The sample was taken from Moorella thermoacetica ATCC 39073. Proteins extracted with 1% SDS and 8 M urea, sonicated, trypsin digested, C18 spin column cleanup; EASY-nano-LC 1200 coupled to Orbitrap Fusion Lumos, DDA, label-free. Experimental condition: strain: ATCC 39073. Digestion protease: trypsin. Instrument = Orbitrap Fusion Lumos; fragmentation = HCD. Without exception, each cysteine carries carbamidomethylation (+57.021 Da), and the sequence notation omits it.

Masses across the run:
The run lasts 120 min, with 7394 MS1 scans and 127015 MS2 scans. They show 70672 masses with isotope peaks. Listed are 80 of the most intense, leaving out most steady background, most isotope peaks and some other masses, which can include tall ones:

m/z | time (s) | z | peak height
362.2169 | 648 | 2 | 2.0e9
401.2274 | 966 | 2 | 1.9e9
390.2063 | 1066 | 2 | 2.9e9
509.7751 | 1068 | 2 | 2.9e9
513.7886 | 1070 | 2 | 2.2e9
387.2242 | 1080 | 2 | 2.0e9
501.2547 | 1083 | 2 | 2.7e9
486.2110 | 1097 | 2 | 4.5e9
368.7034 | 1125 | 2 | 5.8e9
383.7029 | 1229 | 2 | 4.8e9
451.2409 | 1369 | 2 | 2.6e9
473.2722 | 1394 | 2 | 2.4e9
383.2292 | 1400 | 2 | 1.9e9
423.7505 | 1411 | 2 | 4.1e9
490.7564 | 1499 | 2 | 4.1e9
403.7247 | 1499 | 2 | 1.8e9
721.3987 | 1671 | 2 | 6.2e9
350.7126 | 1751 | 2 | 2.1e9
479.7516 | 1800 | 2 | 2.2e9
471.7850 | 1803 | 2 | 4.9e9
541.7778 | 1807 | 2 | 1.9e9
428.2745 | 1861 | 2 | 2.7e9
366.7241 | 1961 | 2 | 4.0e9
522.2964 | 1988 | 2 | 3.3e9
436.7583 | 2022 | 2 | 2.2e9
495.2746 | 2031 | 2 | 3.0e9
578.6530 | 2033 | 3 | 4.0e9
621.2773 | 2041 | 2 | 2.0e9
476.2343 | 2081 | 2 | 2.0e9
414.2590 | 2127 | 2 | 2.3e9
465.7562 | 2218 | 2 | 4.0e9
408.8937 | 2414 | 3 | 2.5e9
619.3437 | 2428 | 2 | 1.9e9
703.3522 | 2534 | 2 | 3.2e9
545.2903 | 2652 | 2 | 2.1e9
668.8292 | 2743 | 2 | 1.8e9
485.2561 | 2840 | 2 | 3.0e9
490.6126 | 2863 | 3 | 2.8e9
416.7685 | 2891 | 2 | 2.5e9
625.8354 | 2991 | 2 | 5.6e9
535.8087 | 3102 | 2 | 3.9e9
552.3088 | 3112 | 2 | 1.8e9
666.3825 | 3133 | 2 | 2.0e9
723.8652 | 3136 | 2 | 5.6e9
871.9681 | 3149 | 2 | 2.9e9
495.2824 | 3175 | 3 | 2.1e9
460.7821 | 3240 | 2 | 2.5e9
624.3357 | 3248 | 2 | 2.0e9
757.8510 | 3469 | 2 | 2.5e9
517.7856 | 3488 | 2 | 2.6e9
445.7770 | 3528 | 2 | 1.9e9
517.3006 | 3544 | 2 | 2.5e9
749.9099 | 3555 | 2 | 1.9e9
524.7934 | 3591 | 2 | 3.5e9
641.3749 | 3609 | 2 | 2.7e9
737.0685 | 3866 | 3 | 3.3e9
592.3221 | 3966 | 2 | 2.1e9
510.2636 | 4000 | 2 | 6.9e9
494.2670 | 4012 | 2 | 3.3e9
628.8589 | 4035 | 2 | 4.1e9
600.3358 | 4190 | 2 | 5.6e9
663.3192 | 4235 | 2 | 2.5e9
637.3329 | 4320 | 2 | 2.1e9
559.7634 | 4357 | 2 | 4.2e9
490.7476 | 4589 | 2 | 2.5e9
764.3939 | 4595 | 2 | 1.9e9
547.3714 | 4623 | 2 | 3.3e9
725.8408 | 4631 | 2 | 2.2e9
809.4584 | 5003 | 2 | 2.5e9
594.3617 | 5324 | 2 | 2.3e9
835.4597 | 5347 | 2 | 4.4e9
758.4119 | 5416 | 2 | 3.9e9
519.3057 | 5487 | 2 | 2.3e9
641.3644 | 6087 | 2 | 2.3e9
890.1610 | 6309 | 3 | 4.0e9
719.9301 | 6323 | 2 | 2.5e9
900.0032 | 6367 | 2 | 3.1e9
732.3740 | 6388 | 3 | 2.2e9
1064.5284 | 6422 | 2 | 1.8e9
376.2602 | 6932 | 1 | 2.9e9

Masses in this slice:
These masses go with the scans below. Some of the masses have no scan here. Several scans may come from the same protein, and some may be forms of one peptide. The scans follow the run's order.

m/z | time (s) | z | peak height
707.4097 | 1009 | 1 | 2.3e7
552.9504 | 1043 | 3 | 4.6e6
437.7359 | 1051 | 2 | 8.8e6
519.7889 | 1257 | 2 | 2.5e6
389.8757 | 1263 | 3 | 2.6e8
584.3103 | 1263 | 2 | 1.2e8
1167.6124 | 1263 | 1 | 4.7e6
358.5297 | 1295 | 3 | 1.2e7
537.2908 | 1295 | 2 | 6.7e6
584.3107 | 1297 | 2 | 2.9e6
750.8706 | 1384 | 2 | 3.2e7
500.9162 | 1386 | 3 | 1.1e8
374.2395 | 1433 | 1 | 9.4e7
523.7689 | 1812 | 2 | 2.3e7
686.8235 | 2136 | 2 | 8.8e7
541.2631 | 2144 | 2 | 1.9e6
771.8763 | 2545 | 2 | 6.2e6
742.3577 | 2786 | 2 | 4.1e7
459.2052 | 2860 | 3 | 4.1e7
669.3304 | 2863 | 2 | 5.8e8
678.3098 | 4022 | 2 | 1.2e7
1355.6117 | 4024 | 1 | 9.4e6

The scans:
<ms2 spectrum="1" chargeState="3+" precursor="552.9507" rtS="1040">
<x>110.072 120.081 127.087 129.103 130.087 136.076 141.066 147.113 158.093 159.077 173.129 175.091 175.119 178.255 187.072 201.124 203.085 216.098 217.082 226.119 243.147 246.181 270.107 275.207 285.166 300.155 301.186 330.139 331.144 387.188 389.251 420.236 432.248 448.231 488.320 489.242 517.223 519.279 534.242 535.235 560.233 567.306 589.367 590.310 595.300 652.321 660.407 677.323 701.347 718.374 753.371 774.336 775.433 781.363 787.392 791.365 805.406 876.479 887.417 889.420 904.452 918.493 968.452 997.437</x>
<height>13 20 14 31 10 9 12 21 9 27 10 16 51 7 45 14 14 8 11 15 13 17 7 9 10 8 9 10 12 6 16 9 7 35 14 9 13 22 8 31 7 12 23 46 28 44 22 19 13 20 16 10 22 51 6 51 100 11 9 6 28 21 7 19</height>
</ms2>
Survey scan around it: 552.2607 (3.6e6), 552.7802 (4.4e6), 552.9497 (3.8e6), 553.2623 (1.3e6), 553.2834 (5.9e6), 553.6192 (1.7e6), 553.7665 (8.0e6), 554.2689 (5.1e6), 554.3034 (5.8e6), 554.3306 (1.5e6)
Match: RQYFGETDATVNKK (near certain)
Protein: Triosephosphate isomerase (tpiA, Q2RLU0)
Fragment ions: 781.363 = b6, 652.321 = b5, 448.231 = b3, 129.103 = y1-H2O, 595.300 = b4, 589.367 = y5, 775.433 = y7, 660.407 = y6, 147.113 = y1, 120.081 = imm(F), 997.437 = b8, 389.251 = y3, 753.371 = a6, 488.320 = y4, 567.306 = a4, 876.479 = y8, 130.087 = y1-NH3, 285.166 = b2, 136.076 = imm(Y), 275.207 = y2, 420.236 = a3, 387.188 = int(DATV)
Apparently also in the isolation window: AMINSTNAER, charge 2, m/z 553.77; its peaks: 175.119 = y1, 203.085 = b2, 489.242 = y4, 677.323 = y6, 791.365 = y7, 904.452 = y8

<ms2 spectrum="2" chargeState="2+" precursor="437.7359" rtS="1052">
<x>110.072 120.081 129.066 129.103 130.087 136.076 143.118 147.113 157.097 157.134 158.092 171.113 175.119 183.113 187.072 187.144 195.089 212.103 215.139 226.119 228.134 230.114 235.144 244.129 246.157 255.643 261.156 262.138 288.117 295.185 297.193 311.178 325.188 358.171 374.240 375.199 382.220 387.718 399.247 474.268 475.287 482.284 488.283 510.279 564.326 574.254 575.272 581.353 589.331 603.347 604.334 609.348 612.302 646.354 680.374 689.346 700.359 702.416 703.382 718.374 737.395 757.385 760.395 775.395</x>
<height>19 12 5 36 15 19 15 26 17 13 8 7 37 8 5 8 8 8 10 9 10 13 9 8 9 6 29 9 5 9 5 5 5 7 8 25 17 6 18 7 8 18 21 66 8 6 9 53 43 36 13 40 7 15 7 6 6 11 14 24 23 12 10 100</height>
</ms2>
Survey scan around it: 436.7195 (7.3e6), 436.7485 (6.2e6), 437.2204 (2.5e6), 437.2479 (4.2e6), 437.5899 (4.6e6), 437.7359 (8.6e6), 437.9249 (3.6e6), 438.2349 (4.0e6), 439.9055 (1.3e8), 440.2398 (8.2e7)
Match: VGETLAER (near certain)
Protein: Triosephosphate isomerase (tpiA, Q2RLU0)
Fragment ions: 775.395 = y7, 589.331 = y5, 175.119 = y1, 129.103 = a2, 375.199 = y3, 718.374 = y6, 488.283 = y4, 157.097 = b2, 757.385 = y7-H2O, 158.092 = y1-NH3, 358.171 = y3-NH3, 700.359 = b7, 288.117 = int(GET)

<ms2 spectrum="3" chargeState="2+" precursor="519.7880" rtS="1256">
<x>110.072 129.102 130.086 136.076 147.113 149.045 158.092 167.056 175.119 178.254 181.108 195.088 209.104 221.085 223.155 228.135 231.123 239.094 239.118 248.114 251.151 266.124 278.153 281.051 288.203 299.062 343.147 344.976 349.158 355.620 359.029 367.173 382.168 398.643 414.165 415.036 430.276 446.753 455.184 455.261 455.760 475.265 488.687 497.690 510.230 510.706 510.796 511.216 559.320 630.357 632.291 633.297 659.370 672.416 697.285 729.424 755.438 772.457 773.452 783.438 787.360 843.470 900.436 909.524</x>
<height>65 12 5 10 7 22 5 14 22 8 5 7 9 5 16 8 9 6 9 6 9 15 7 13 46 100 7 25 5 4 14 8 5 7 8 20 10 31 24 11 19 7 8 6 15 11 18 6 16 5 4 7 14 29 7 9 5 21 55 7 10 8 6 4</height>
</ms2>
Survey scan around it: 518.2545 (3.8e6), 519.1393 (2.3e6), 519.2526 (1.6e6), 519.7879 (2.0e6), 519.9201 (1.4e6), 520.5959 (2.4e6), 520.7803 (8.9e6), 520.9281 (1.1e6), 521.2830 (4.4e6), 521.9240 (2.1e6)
Match: AGHTLEVVGR (near certain)
Protein: Triosephosphate isomerase (tpiA, Q2RLU0)
Fragment ions: 110.072 = imm(H), 773.452 = y7, 446.753 = y8-H2O(2+), 175.119 = y1, 455.760 = y8(2+), 559.320 = y5, 266.124 = b3, 430.276 = y4, 367.173 = b4, 475.265 = y9-H2O(2+), 248.114 = b3-H2O, 349.158 = b4-H2O, 158.092 = y1-NH3, 755.438 = y7-H2O

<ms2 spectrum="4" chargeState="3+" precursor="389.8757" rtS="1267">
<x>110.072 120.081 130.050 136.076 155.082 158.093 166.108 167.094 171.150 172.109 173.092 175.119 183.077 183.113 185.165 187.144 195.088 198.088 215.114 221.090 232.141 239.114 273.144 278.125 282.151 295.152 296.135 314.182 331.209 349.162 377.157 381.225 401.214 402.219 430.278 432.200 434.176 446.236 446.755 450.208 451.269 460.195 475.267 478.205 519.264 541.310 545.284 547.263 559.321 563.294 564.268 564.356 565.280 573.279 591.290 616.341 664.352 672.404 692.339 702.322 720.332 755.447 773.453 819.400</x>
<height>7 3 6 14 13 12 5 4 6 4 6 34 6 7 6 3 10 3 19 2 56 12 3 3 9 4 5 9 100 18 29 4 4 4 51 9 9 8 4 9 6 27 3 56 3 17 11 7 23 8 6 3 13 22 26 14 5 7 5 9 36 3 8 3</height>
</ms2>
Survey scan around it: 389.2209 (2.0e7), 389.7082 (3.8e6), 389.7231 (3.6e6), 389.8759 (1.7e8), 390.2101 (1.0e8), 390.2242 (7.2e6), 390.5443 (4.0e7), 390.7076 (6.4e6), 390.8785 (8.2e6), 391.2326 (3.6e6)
Compared with scan 3, the neutral mass is about 129.04 Da heavier. Shared peaks include scan 3's y1, y4, y5 and y7.
Match: EAGHTLEVVGR (near certain)
Protein: Triosephosphate isomerase (tpiA, Q2RLU0)
Fragment ions: 331.209 = y3, 478.205 = b5-H2O, 232.141 = y2, 430.278 = y4, 720.332 = b7-H2O, 175.119 = y1, 377.157 = b4-H2O, 591.290 = b6-H2O, 559.321 = y5, 215.114 = y2-NH3, 541.310 = y5-H2O, 158.093 = y1-NH3, 239.114 = int(HT), 195.088 = int(GH), 314.182 = y3-NH3, 773.453 = y7, 110.072 = imm(H), 672.404 = y6, 173.092 = a2, 183.077 = b2-H2O, 166.108 = y3(2+), 296.135 = int(GHT), 446.755 = y8-H2O(2+), 167.094 = int(GH-CO), 278.125 = int(GHT-H2O), 819.400 = b8-H2O, 755.447 = y7-H2O, 198.088 = b4(2+), 475.267 = y9-H2O(2+)

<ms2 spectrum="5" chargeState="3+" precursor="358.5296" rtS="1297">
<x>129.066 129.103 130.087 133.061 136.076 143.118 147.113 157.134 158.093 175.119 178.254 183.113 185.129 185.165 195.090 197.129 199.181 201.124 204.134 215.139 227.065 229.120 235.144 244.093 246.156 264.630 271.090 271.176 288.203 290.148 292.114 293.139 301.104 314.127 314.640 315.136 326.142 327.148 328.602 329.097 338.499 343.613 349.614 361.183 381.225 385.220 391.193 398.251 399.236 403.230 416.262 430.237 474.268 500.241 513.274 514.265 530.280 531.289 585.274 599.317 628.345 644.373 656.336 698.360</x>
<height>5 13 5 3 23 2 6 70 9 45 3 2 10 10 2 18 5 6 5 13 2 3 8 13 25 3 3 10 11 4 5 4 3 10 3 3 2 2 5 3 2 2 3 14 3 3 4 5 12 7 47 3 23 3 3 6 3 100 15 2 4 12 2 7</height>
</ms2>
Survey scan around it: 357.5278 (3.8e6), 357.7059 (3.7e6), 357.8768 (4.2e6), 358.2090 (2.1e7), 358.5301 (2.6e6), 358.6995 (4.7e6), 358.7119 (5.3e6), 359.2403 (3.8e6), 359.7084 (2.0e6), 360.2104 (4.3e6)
Match: YVIIGHSER (near certain)
Protein: Triosephosphate isomerase (tpiA, Q2RLU0)
Fragment ions: 175.119 = y1, 136.076 = imm(Y), 585.274 = y5, 158.093 = y1-NH3, 235.144 = a2, 698.360 = y6, 391.193 = y3, 293.139 = y5(2+), 264.630 = y4(2+)

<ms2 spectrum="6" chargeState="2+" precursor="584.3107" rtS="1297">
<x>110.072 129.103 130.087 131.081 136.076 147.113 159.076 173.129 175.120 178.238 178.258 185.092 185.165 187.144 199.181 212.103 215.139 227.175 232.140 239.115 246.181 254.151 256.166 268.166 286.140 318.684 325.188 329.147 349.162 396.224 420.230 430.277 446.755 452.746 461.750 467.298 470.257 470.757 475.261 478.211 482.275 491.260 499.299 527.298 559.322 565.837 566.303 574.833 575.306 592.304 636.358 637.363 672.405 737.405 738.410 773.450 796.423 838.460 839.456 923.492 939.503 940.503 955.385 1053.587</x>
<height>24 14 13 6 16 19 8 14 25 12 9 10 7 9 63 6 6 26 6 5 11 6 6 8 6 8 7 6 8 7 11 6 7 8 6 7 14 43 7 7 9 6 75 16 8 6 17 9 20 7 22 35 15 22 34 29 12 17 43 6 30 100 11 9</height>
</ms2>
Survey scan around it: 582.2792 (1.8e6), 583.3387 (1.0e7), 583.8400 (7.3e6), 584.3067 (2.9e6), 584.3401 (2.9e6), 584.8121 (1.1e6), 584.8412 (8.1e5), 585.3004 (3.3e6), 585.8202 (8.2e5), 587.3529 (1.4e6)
Same neutral mass as scan 4, at another charge. The peaks in common include scan 4's y1, y2, y4, y5, y6 and y7.
Match: EAGHTLEVVGR (very likely)
Protein: Triosephosphate isomerase (tpiA, Q2RLU0)
Fragment ions: 773.450 = y7, 175.120 = y1, 110.072 = imm(H), 575.306 = p-H2O(2+), 672.405 = y6, 559.322 = y5, 478.211 = b5-H2O, 446.755 = y8-H2O(2+), 475.261 = y9-H2O(2+), 430.277 = y4, 232.140 = y2

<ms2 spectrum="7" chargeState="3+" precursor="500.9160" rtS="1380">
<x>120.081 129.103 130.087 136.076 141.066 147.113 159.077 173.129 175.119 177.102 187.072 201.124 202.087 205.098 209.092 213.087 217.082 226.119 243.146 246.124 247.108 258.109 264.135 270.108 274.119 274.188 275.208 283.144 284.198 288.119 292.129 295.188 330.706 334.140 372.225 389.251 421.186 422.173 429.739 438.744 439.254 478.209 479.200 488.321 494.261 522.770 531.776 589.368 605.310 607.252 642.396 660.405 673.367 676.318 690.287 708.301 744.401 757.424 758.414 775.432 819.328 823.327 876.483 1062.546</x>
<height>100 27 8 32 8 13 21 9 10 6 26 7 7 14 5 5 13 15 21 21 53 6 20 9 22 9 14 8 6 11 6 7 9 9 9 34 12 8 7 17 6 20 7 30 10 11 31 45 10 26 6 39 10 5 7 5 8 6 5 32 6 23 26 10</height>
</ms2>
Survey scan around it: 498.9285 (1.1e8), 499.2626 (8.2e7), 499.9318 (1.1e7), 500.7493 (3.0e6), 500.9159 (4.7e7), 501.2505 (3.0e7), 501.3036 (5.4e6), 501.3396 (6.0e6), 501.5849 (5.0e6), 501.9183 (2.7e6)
Compared with scan 1, the neutral mass is about 156.10 Da lighter. Recurring here: that scan's y1, y2, y3, y4, y5, y6, y7 and y8. Moved by the same mass: scan 1's b3 to 292.129 (b2 here).
Match: QYFGETDATVNKK (near certain)
Protein: Triosephosphate isomerase (tpiA, Q2RLU0)
Fragment ions: 120.081 = imm(F), 589.368 = y5, 660.405 = y6, 389.251 = y3, 775.432 = y7, 136.076 = imm(Y), 531.776 = y10(2+), 488.321 = y4, 129.103 = y1-H2O, 607.252 = b5-H2O, 187.072 = int(GE), 876.483 = y8, 823.327 = b7-H2O, 274.119 = b2-H2O, 243.146 = int(NK), 159.077 = int(GE-CO), 478.209 = b4-H2O, 264.135 = a2, 438.744 = y8(2+), 275.208 = y2, 205.098 = int(FG), 147.113 = y1, 217.082 = int(TD), 421.186 = b3-H2O, 522.770 = y10-H2O(2+), 288.119 = int(GET), 1062.546 = y10, 605.310 = y11(2+), 494.261 = y9-H2O(2+), 372.225 = y3-NH3, 330.706 = y6(2+), 173.129 = int(TV-CO), 270.108 = int(GET-H2O), 334.140 = int(FGE), 130.087 = y1-NH3, 422.173 = b3-NH3, 295.188 = y5(2+), 429.739 = y8-H2O(2+), 201.124 = int(TV), 292.129 = b2, 757.424 = y7-H2O, 642.396 = y6-H2O, 177.102 = int(FG-CO), 708.301 = b6-H2O

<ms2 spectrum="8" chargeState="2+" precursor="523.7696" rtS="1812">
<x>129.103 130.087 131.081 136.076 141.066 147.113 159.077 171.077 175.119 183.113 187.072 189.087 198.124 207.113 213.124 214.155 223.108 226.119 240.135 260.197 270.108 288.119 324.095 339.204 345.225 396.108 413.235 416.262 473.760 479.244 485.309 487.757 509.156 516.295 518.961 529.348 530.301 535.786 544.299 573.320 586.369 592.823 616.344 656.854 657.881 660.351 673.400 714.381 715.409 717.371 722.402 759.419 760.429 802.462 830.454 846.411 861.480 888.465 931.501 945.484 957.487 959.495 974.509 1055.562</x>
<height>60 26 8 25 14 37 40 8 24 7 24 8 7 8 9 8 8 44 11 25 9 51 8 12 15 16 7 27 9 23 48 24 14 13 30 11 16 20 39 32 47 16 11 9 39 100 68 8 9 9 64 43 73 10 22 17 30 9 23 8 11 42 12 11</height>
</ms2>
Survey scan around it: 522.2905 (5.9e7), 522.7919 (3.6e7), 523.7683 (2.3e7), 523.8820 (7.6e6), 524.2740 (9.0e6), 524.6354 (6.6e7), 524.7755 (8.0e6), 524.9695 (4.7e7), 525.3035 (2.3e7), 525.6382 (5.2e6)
Match: TGEVSGPMLR (near certain)
Protein: Triosephosphate isomerase (tpiA, Q2RLU0)
Fragment ions: 660.351 = y6, 288.119 = b3, 759.419 = y7, 159.077 = b2, 573.320 = y5, 175.119 = y1, 141.066 = b2-H2O, 516.295 = y4, 270.108 = b3-H2O, 888.465 = y8, 131.081 = a2, 945.484 = y9

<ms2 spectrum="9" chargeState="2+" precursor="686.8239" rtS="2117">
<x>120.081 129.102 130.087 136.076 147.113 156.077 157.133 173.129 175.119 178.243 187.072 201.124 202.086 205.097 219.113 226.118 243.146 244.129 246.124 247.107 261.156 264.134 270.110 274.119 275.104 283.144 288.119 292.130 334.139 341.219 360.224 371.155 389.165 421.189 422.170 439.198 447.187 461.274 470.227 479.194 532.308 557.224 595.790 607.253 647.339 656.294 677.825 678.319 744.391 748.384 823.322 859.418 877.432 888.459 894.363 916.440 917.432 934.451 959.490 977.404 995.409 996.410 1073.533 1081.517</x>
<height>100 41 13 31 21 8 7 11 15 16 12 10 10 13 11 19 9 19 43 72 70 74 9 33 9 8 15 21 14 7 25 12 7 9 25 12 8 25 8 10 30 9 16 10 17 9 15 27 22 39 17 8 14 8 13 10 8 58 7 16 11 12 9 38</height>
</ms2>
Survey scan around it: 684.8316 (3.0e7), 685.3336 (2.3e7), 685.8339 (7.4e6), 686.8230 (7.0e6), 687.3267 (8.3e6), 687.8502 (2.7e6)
Relative to scan 7, this peptide measures about 128.09 Da lighter. The peaks in common include that scan's b2 and y1. Shifted by that mass: scan 7's y3 to 261.156 (y2 here), y4 to 360.224 (y3 here), y5 to 461.274 (y4 here), y6 to 532.308 (y5 here), y7 to 647.339 (y6 here).
Match: QYFGETDATVNK (near certain)
Protein: Triosephosphate isomerase (tpiA, Q2RLU0)
Fragment ions: 120.081 = imm(F), 264.134 = a2, 261.156 = y2, 934.451 = y9, 129.102 = y1-H2O, 748.384 = y7, 1081.517 = y10, 274.119 = b2-H2O, 136.076 = imm(Y), 532.308 = y5, 461.274 = y4, 360.224 = y3, 422.170 = b3-NH3, 147.113 = y1, 292.130 = b2, 244.129 = y2-NH3, 823.322 = b7-H2O, 647.339 = y6, 677.825 = p-H2O(2+), 288.119 = int(GET), 334.139 = int(FGE), 877.432 = y8, 894.363 = b8-H2O, 130.087 = y1-NH3, 205.097 = int(FG), 439.198 = b3, 187.072 = int(GE), 996.410 = b9-H2O+i, 173.129 = int(TV-CO), 995.409 = b9-H2O, 607.253 = b5-H2O, 201.124 = int(TV), 916.440 = y9-H2O, 479.194 = b4-NH3, 275.104 = b2-NH3, 270.110 = int(GET-H2O), 243.146 = y2-H2O, 421.189 = b3-H2O, 859.418 = y8-H2O, 389.165 = int(TDAT)

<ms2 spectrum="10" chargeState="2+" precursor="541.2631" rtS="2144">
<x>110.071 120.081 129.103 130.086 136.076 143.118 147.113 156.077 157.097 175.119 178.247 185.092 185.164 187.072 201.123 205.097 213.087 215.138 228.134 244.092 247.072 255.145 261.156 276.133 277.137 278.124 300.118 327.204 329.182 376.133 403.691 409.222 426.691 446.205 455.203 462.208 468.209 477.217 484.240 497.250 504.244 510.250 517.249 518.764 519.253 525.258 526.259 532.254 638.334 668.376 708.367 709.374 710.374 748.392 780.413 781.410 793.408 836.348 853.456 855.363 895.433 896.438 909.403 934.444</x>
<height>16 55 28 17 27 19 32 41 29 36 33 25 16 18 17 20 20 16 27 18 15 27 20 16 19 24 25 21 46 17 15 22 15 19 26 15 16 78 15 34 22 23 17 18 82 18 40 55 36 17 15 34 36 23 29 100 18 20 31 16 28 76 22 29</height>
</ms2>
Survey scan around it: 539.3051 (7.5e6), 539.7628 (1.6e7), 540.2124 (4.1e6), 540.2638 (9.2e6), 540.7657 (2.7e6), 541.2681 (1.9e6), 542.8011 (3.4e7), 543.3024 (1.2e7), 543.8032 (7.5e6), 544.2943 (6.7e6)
Against scan 9, the neutral mass is about 291.12 Da lighter. Recurring here: scan 9's y1, y2, y7 and y9.
Match: FGETDATVNK (likely)
Protein: Triosephosphate isomerase (tpiA, Q2RLU0), if the peptide is right
Fragment ions: 120.081 = imm(F), 532.254 = p-H2O(2+), 147.113 = y1, 934.444 = y9, 129.103 = y1-H2O, 748.392 = y7, 261.156 = y2, 205.097 = b2, 130.086 = y1-NH3

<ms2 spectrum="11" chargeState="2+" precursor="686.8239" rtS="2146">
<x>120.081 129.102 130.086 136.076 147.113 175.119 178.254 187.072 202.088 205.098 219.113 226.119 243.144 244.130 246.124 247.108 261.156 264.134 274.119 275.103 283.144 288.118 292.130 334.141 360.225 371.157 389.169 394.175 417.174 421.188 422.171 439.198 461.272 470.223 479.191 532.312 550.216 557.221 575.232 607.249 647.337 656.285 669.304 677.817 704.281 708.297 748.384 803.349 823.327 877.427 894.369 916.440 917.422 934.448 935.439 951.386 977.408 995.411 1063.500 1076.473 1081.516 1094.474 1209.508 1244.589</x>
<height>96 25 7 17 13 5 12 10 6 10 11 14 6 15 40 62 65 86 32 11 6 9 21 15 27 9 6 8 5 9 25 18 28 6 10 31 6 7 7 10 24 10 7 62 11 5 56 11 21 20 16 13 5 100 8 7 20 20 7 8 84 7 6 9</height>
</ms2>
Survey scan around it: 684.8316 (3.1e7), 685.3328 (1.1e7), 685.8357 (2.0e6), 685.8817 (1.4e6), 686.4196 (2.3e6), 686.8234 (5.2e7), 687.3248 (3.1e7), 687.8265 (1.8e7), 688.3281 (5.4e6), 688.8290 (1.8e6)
The same precursor as scan 9 and at about the same time. Recurring here: that scan's y3, y4, y5, y6, y7, y8, y9 and y10.
Match: QYFGETDATVNK (near certain)
Protein: Triosephosphate isomerase (tpiA, Q2RLU0)
Fragment ions: 934.448 = y9, 120.081 = imm(F), 264.134 = a2, 1081.516 = y10, 261.156 = y2, 677.817 = p-H2O(2+), 748.384 = y7, 274.119 = b2-H2O, 532.312 = y5, 461.272 = y4, 360.225 = y3, 129.102 = y1-H2O, 422.171 = b3-NH3, 647.337 = y6, 823.327 = b7-H2O, 292.130 = b2, 995.411 = b9-H2O, 877.427 = y8, 439.198 = b3, 136.076 = imm(Y), 894.369 = b8-H2O, 244.130 = y2-NH3, 334.141 = int(FGE), 147.113 = y1, 916.440 = y9-H2O, 275.103 = b2-NH3, 607.249 = b5-H2O, 205.098 = int(FG), 187.072 = int(GE), 479.191 = b4-NH3, 288.118 = int(GET), 421.188 = b3-H2O, 1244.589 = y11, 1094.474 = b10-H2O, 130.086 = y1-NH3, 1063.500 = y10-H2O, 1209.508 = b11-NH3, 243.144 = y2-H2O, 389.169 = int(TDAT), 917.422 = y9-NH3, 708.297 = b6-H2O

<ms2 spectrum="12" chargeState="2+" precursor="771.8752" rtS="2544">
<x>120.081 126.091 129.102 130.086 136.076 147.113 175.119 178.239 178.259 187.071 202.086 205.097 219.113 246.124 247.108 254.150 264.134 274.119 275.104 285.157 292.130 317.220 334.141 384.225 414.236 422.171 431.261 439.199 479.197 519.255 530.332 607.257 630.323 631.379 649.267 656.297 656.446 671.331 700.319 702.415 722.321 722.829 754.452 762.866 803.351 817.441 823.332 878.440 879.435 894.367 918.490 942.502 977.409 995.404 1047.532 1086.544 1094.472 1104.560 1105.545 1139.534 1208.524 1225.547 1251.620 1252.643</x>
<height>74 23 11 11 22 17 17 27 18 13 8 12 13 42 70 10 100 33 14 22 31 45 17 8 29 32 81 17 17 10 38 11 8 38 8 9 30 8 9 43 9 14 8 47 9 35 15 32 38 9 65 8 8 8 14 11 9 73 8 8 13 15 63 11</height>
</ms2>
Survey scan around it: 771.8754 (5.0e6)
Compared with scan 7, this peptide measures about 42.01 Da heavier. Shared peaks include that scan's b2 and y1. Shifted by that mass: that scan's y2 to 317.220, y3 to 431.261, y4 to 530.332, y5 to 631.379, y6 to 702.415.
Match: QYFGETDATVNK[+42.0106]K (very likely)
Protein: Triosephosphate isomerase (tpiA, Q2RLU0)
Fragment ions: 264.134 = a2, 431.261 = y3, 120.081 = imm(F), 1104.560 = y10, 918.490 = y8, 1251.620 = y11, 762.866 = p-H2O(2+), 317.220 = y2, 702.415 = y6, 530.332 = y4, 631.379 = y5, 817.441 = y7, 274.119 = b2-H2O, 422.171 = b3-NH3, 292.130 = b2, 414.236 = y3-NH3, 126.091 = imm(K(ac)-NH3), 285.157 = int(NK[+42.0106]), 136.076 = imm(Y), 334.141 = int(FGE), 147.113 = y1, 439.199 = b3, 479.197 = b4-NH3, 823.332 = b7-H2O, 275.104 = b2-NH3, 1047.532 = y9, 187.071 = int(GE), 1208.524 = b11-H2O, 205.097 = int(FG), 129.102 = y1-H2O, 1086.544 = y10-H2O, 607.257 = b5-H2O, 130.086 = y1-NH3, 894.367 = b8-H2O, 1094.472 = b10-H2O, 384.225 = int(VNK[+42.0106]), 995.404 = b9-H2O

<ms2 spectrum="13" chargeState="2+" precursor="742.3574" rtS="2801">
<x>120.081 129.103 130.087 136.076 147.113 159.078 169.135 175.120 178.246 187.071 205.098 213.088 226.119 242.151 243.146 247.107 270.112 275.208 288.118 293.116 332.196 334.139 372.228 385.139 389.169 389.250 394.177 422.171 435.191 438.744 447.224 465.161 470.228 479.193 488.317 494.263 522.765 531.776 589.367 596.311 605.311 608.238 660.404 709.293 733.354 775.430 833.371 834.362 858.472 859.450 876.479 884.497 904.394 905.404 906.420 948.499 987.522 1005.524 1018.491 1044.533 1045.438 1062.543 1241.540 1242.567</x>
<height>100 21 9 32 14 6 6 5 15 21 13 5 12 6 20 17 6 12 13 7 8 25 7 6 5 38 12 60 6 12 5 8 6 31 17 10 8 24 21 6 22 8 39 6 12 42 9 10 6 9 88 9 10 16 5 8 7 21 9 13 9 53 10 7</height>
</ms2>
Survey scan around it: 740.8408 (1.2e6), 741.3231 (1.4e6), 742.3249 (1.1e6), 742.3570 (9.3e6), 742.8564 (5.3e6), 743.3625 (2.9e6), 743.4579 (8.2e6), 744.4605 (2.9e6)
Relative to scan 7, this peptide measures about 17.03 Da lighter. Shared peaks include scan 7's y5, y6, y7, y8, y8(2+), y10, y10(2+) and y11(2+).
Match: [-17.0265]-QYFGETDATVNKK (near certain)
Protein: Triosephosphate isomerase (tpiA, Q2RLU0)
Fragment ions: 120.081 = imm(F), 876.479 = y8, 422.171 = b3, 1062.543 = y10, 775.430 = y7, 660.404 = y6, 389.250 = y3, 136.076 = imm(Y), 479.193 = b4, 334.139 = int(FGE), 531.776 = y10(2+), 605.311 = y11(2+), 187.071 = int(GE), 1005.524 = y9, 129.103 = y1-H2O, 589.367 = y5, 243.146 = int(NK), 488.317 = y4, 247.107 = a2, 147.113 = y1, 288.118 = int(GET), 1044.533 = y10-H2O, 205.098 = int(FG), 438.744 = y8(2+), 275.208 = y2, 394.177 = a3, 733.354 = p-H2O(2+), 494.263 = y9-H2O(2+), 130.087 = y1-NH3, 859.450 = y8-NH3, 522.765 = y10-H2O(2+), 608.238 = b5, 372.228 = y3-NH3, 858.472 = y8-H2O, 435.191 = int(FGET), 159.078 = int(GE-CO), 389.169 = int(TDAT)

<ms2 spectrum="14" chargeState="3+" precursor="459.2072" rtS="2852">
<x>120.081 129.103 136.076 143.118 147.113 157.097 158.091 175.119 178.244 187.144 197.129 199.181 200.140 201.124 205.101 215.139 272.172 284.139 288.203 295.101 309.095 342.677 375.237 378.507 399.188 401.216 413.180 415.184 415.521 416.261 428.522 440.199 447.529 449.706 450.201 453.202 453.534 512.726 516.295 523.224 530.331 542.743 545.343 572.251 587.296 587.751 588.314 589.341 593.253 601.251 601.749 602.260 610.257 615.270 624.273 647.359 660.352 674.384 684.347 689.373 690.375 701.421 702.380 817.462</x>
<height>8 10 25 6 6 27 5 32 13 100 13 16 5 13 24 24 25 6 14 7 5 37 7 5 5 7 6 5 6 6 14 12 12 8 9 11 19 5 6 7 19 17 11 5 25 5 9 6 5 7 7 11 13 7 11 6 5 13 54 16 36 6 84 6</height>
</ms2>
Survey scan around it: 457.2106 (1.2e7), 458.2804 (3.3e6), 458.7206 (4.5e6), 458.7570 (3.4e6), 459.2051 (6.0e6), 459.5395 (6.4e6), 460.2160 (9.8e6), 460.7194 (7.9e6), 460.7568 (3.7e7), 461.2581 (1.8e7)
Compared with scan 8, the neutral mass is about 329.08 Da heavier. Shared peaks include scan 8's y1, y4 and y6.
Match: GAYTGEVSGPMLR and a potassium ion in place of a proton (+37.956 Da), position not fixed by the fragments (likely)
Protein: Triosephosphate isomerase (tpiA, Q2RLU0), if the peptide is right
Fragment ions: 175.119 = y1, 136.076 = imm(Y), 453.534 = p-NH3(3+), 542.743 = y10(2+), 288.203 = y2, 440.199 = y12(3+), 624.273 = y11(2+), 453.202 = p-H2O(3+), 450.201 = b5, 615.270 = y11-H2O(2+), 516.295 = y4, 660.352 = y6, 158.091 = y1-NH3

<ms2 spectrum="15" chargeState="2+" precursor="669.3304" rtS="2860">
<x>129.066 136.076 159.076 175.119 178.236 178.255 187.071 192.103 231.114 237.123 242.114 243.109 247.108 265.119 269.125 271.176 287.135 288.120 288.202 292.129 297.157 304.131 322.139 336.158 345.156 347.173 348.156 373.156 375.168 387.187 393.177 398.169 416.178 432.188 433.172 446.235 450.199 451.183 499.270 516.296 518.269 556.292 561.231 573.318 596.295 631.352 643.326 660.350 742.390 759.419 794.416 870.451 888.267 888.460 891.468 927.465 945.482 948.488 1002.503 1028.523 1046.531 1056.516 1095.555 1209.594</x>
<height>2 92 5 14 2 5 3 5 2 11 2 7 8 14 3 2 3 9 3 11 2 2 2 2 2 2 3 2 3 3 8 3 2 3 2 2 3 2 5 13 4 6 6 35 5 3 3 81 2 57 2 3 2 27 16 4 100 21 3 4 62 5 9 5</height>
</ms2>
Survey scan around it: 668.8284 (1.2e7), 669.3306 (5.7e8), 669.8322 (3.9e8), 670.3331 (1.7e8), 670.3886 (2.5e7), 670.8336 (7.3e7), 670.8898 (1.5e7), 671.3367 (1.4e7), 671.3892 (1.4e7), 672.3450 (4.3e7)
Against scan 8, this peptide measures about 291.12 Da heavier. The peaks in common include scan 8's y1, y4, y5, y6, y7, y8 and y9. Moved by the same mass: scan 8's b2 to 450.199 (b5 here).
Match: GAYTGEVSGPMLR (near certain)
Protein: Triosephosphate isomerase (tpiA, Q2RLU0)
Fragment ions: 945.482 = y9, 136.076 = imm(Y), 660.350 = y6, 1046.531 = y10, 759.419 = y7, 573.318 = y5, 888.460 = y8, 265.119 = int(YT), 175.119 = y1, 516.296 = y4, 292.129 = b3, 237.123 = int(YT-CO), 288.120 = int(TGE), 247.108 = int(YT-H2O), 393.177 = b4, 561.231 = b6-H2O, 556.292 = y5-NH3, 499.270 = y4-NH3, 596.295 = y11-H2O(2+), 1209.594 = y11, 159.076 = int(TG), 927.465 = y9-H2O, 1028.523 = y10-H2O, 643.326 = y6-NH3, 450.199 = b5, 387.187 = int(TGEV), 187.071 = int(GE), 288.202 = y2, 870.451 = y8-H2O, 432.188 = b5-H2O, 375.168 = b4-H2O, 129.066 = b2, 451.183 = int(YTGE), 304.131 = int(YTG-H2O), 373.156 = int(SGPM), 336.158 = int(AYT), 322.139 = int(YTG), 271.176 = y2-NH3, 242.114 = int(SGP), 742.390 = y7-NH3
Apparently also in the isolation window: GGQFGPYLQSQR, charge 2, m/z 669.33; its peaks: 243.109 = b3, 518.269 = y4, 631.352 = y5, 794.416 = y6, 891.468 = y7, 948.488 = y8, 1095.555 = y9

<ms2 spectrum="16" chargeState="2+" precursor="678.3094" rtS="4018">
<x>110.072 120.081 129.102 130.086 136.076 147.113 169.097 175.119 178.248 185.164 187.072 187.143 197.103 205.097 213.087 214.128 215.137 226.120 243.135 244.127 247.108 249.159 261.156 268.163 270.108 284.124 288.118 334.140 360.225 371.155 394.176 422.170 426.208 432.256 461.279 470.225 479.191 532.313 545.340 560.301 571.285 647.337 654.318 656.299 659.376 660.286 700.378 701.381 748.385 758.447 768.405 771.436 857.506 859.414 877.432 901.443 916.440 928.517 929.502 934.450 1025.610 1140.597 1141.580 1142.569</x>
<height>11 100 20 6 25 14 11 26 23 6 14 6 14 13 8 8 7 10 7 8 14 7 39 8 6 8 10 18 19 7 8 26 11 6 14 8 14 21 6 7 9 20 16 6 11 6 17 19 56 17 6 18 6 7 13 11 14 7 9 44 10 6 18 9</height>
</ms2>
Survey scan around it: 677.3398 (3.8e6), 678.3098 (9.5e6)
Against scan 9, this peptide measures about 17.03 Da lighter. Recurring here: that scan's y2, y3, y4, y5, y6, y7, y8 and y9. Shifted by that mass: scan 9's b3 to 422.170.
Match: [-17.0265]-QYFGETDATVNK (near certain)
Protein: Triosephosphate isomerase (tpiA, Q2RLU0)
Fragment ions: 120.081 = imm(F), 748.385 = y7, 934.450 = y9, 261.156 = y2, 422.170 = b3, 136.076 = imm(Y), 532.313 = y5, 129.102 = y1-H2O, 647.337 = y6, 360.225 = y3, 334.140 = int(FGE), 147.113 = y1, 187.072 = int(GE), 461.279 = y4, 247.108 = a2, 916.440 = y9-H2O, 479.191 = b4, 205.097 = int(FG), 877.432 = y8, 288.118 = int(GET), 244.127 = y2-NH3, 394.176 = a3, 859.414 = y8-H2O, 130.086 = y1-NH3, 270.108 = int(GET-H2O)

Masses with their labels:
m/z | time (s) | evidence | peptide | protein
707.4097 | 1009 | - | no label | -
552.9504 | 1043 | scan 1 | RQYFGETDATVNKK | tpiA
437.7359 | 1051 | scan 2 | VGETLAER | tpiA
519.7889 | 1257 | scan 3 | AGHTLEVVGR | tpiA
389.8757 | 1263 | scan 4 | EAGHTLEVVGR | tpiA
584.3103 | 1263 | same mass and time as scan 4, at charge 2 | EAGHTLEVVGR | tpiA
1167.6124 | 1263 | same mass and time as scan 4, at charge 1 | EAGHTLEVVGR | tpiA
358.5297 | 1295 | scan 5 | YVIIGHSER | tpiA
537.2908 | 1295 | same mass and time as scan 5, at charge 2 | YVIIGHSER | tpiA
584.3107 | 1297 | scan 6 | EAGHTLEVVGR | tpiA
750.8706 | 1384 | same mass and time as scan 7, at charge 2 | QYFGETDATVNKK | tpiA
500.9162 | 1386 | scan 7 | QYFGETDATVNKK | tpiA
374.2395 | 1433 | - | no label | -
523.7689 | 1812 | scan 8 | TGEVSGPMLR | tpiA
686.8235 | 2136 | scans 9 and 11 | QYFGETDATVNK | tpiA
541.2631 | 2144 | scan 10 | FGETDATVNK (uncertain) | tpiA, if the peptide is right
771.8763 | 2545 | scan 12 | QYFGETDATVNK[+42.0106]K | tpiA
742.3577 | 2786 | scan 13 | [-17.0265]-QYFGETDATVNKK | tpiA
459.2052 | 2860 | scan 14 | GAYTGEVSGPMLR with a potassium ion in place of a proton (+37.956 Da); the site is not settled (uncertain) | tpiA, if the peptide is right
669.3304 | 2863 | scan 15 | GAYTGEVSGPMLR | tpiA
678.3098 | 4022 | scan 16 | [-17.0265]-QYFGETDATVNK | tpiA
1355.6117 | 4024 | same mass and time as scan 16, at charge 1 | [-17.0265]-QYFGETDATVNK | tpiA

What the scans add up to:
- Scans 1, 2, 3, 4, 5, 6, 7, 8, 9, 11, 12, 13, 15 and 16: 9 peptides of Triosephosphate isomerase (tpiA, Q2RLU0). These scans cover residues 71-83, 89-111 and 126-144 of its 249 residues. Scans 10 and 14 may belong here too.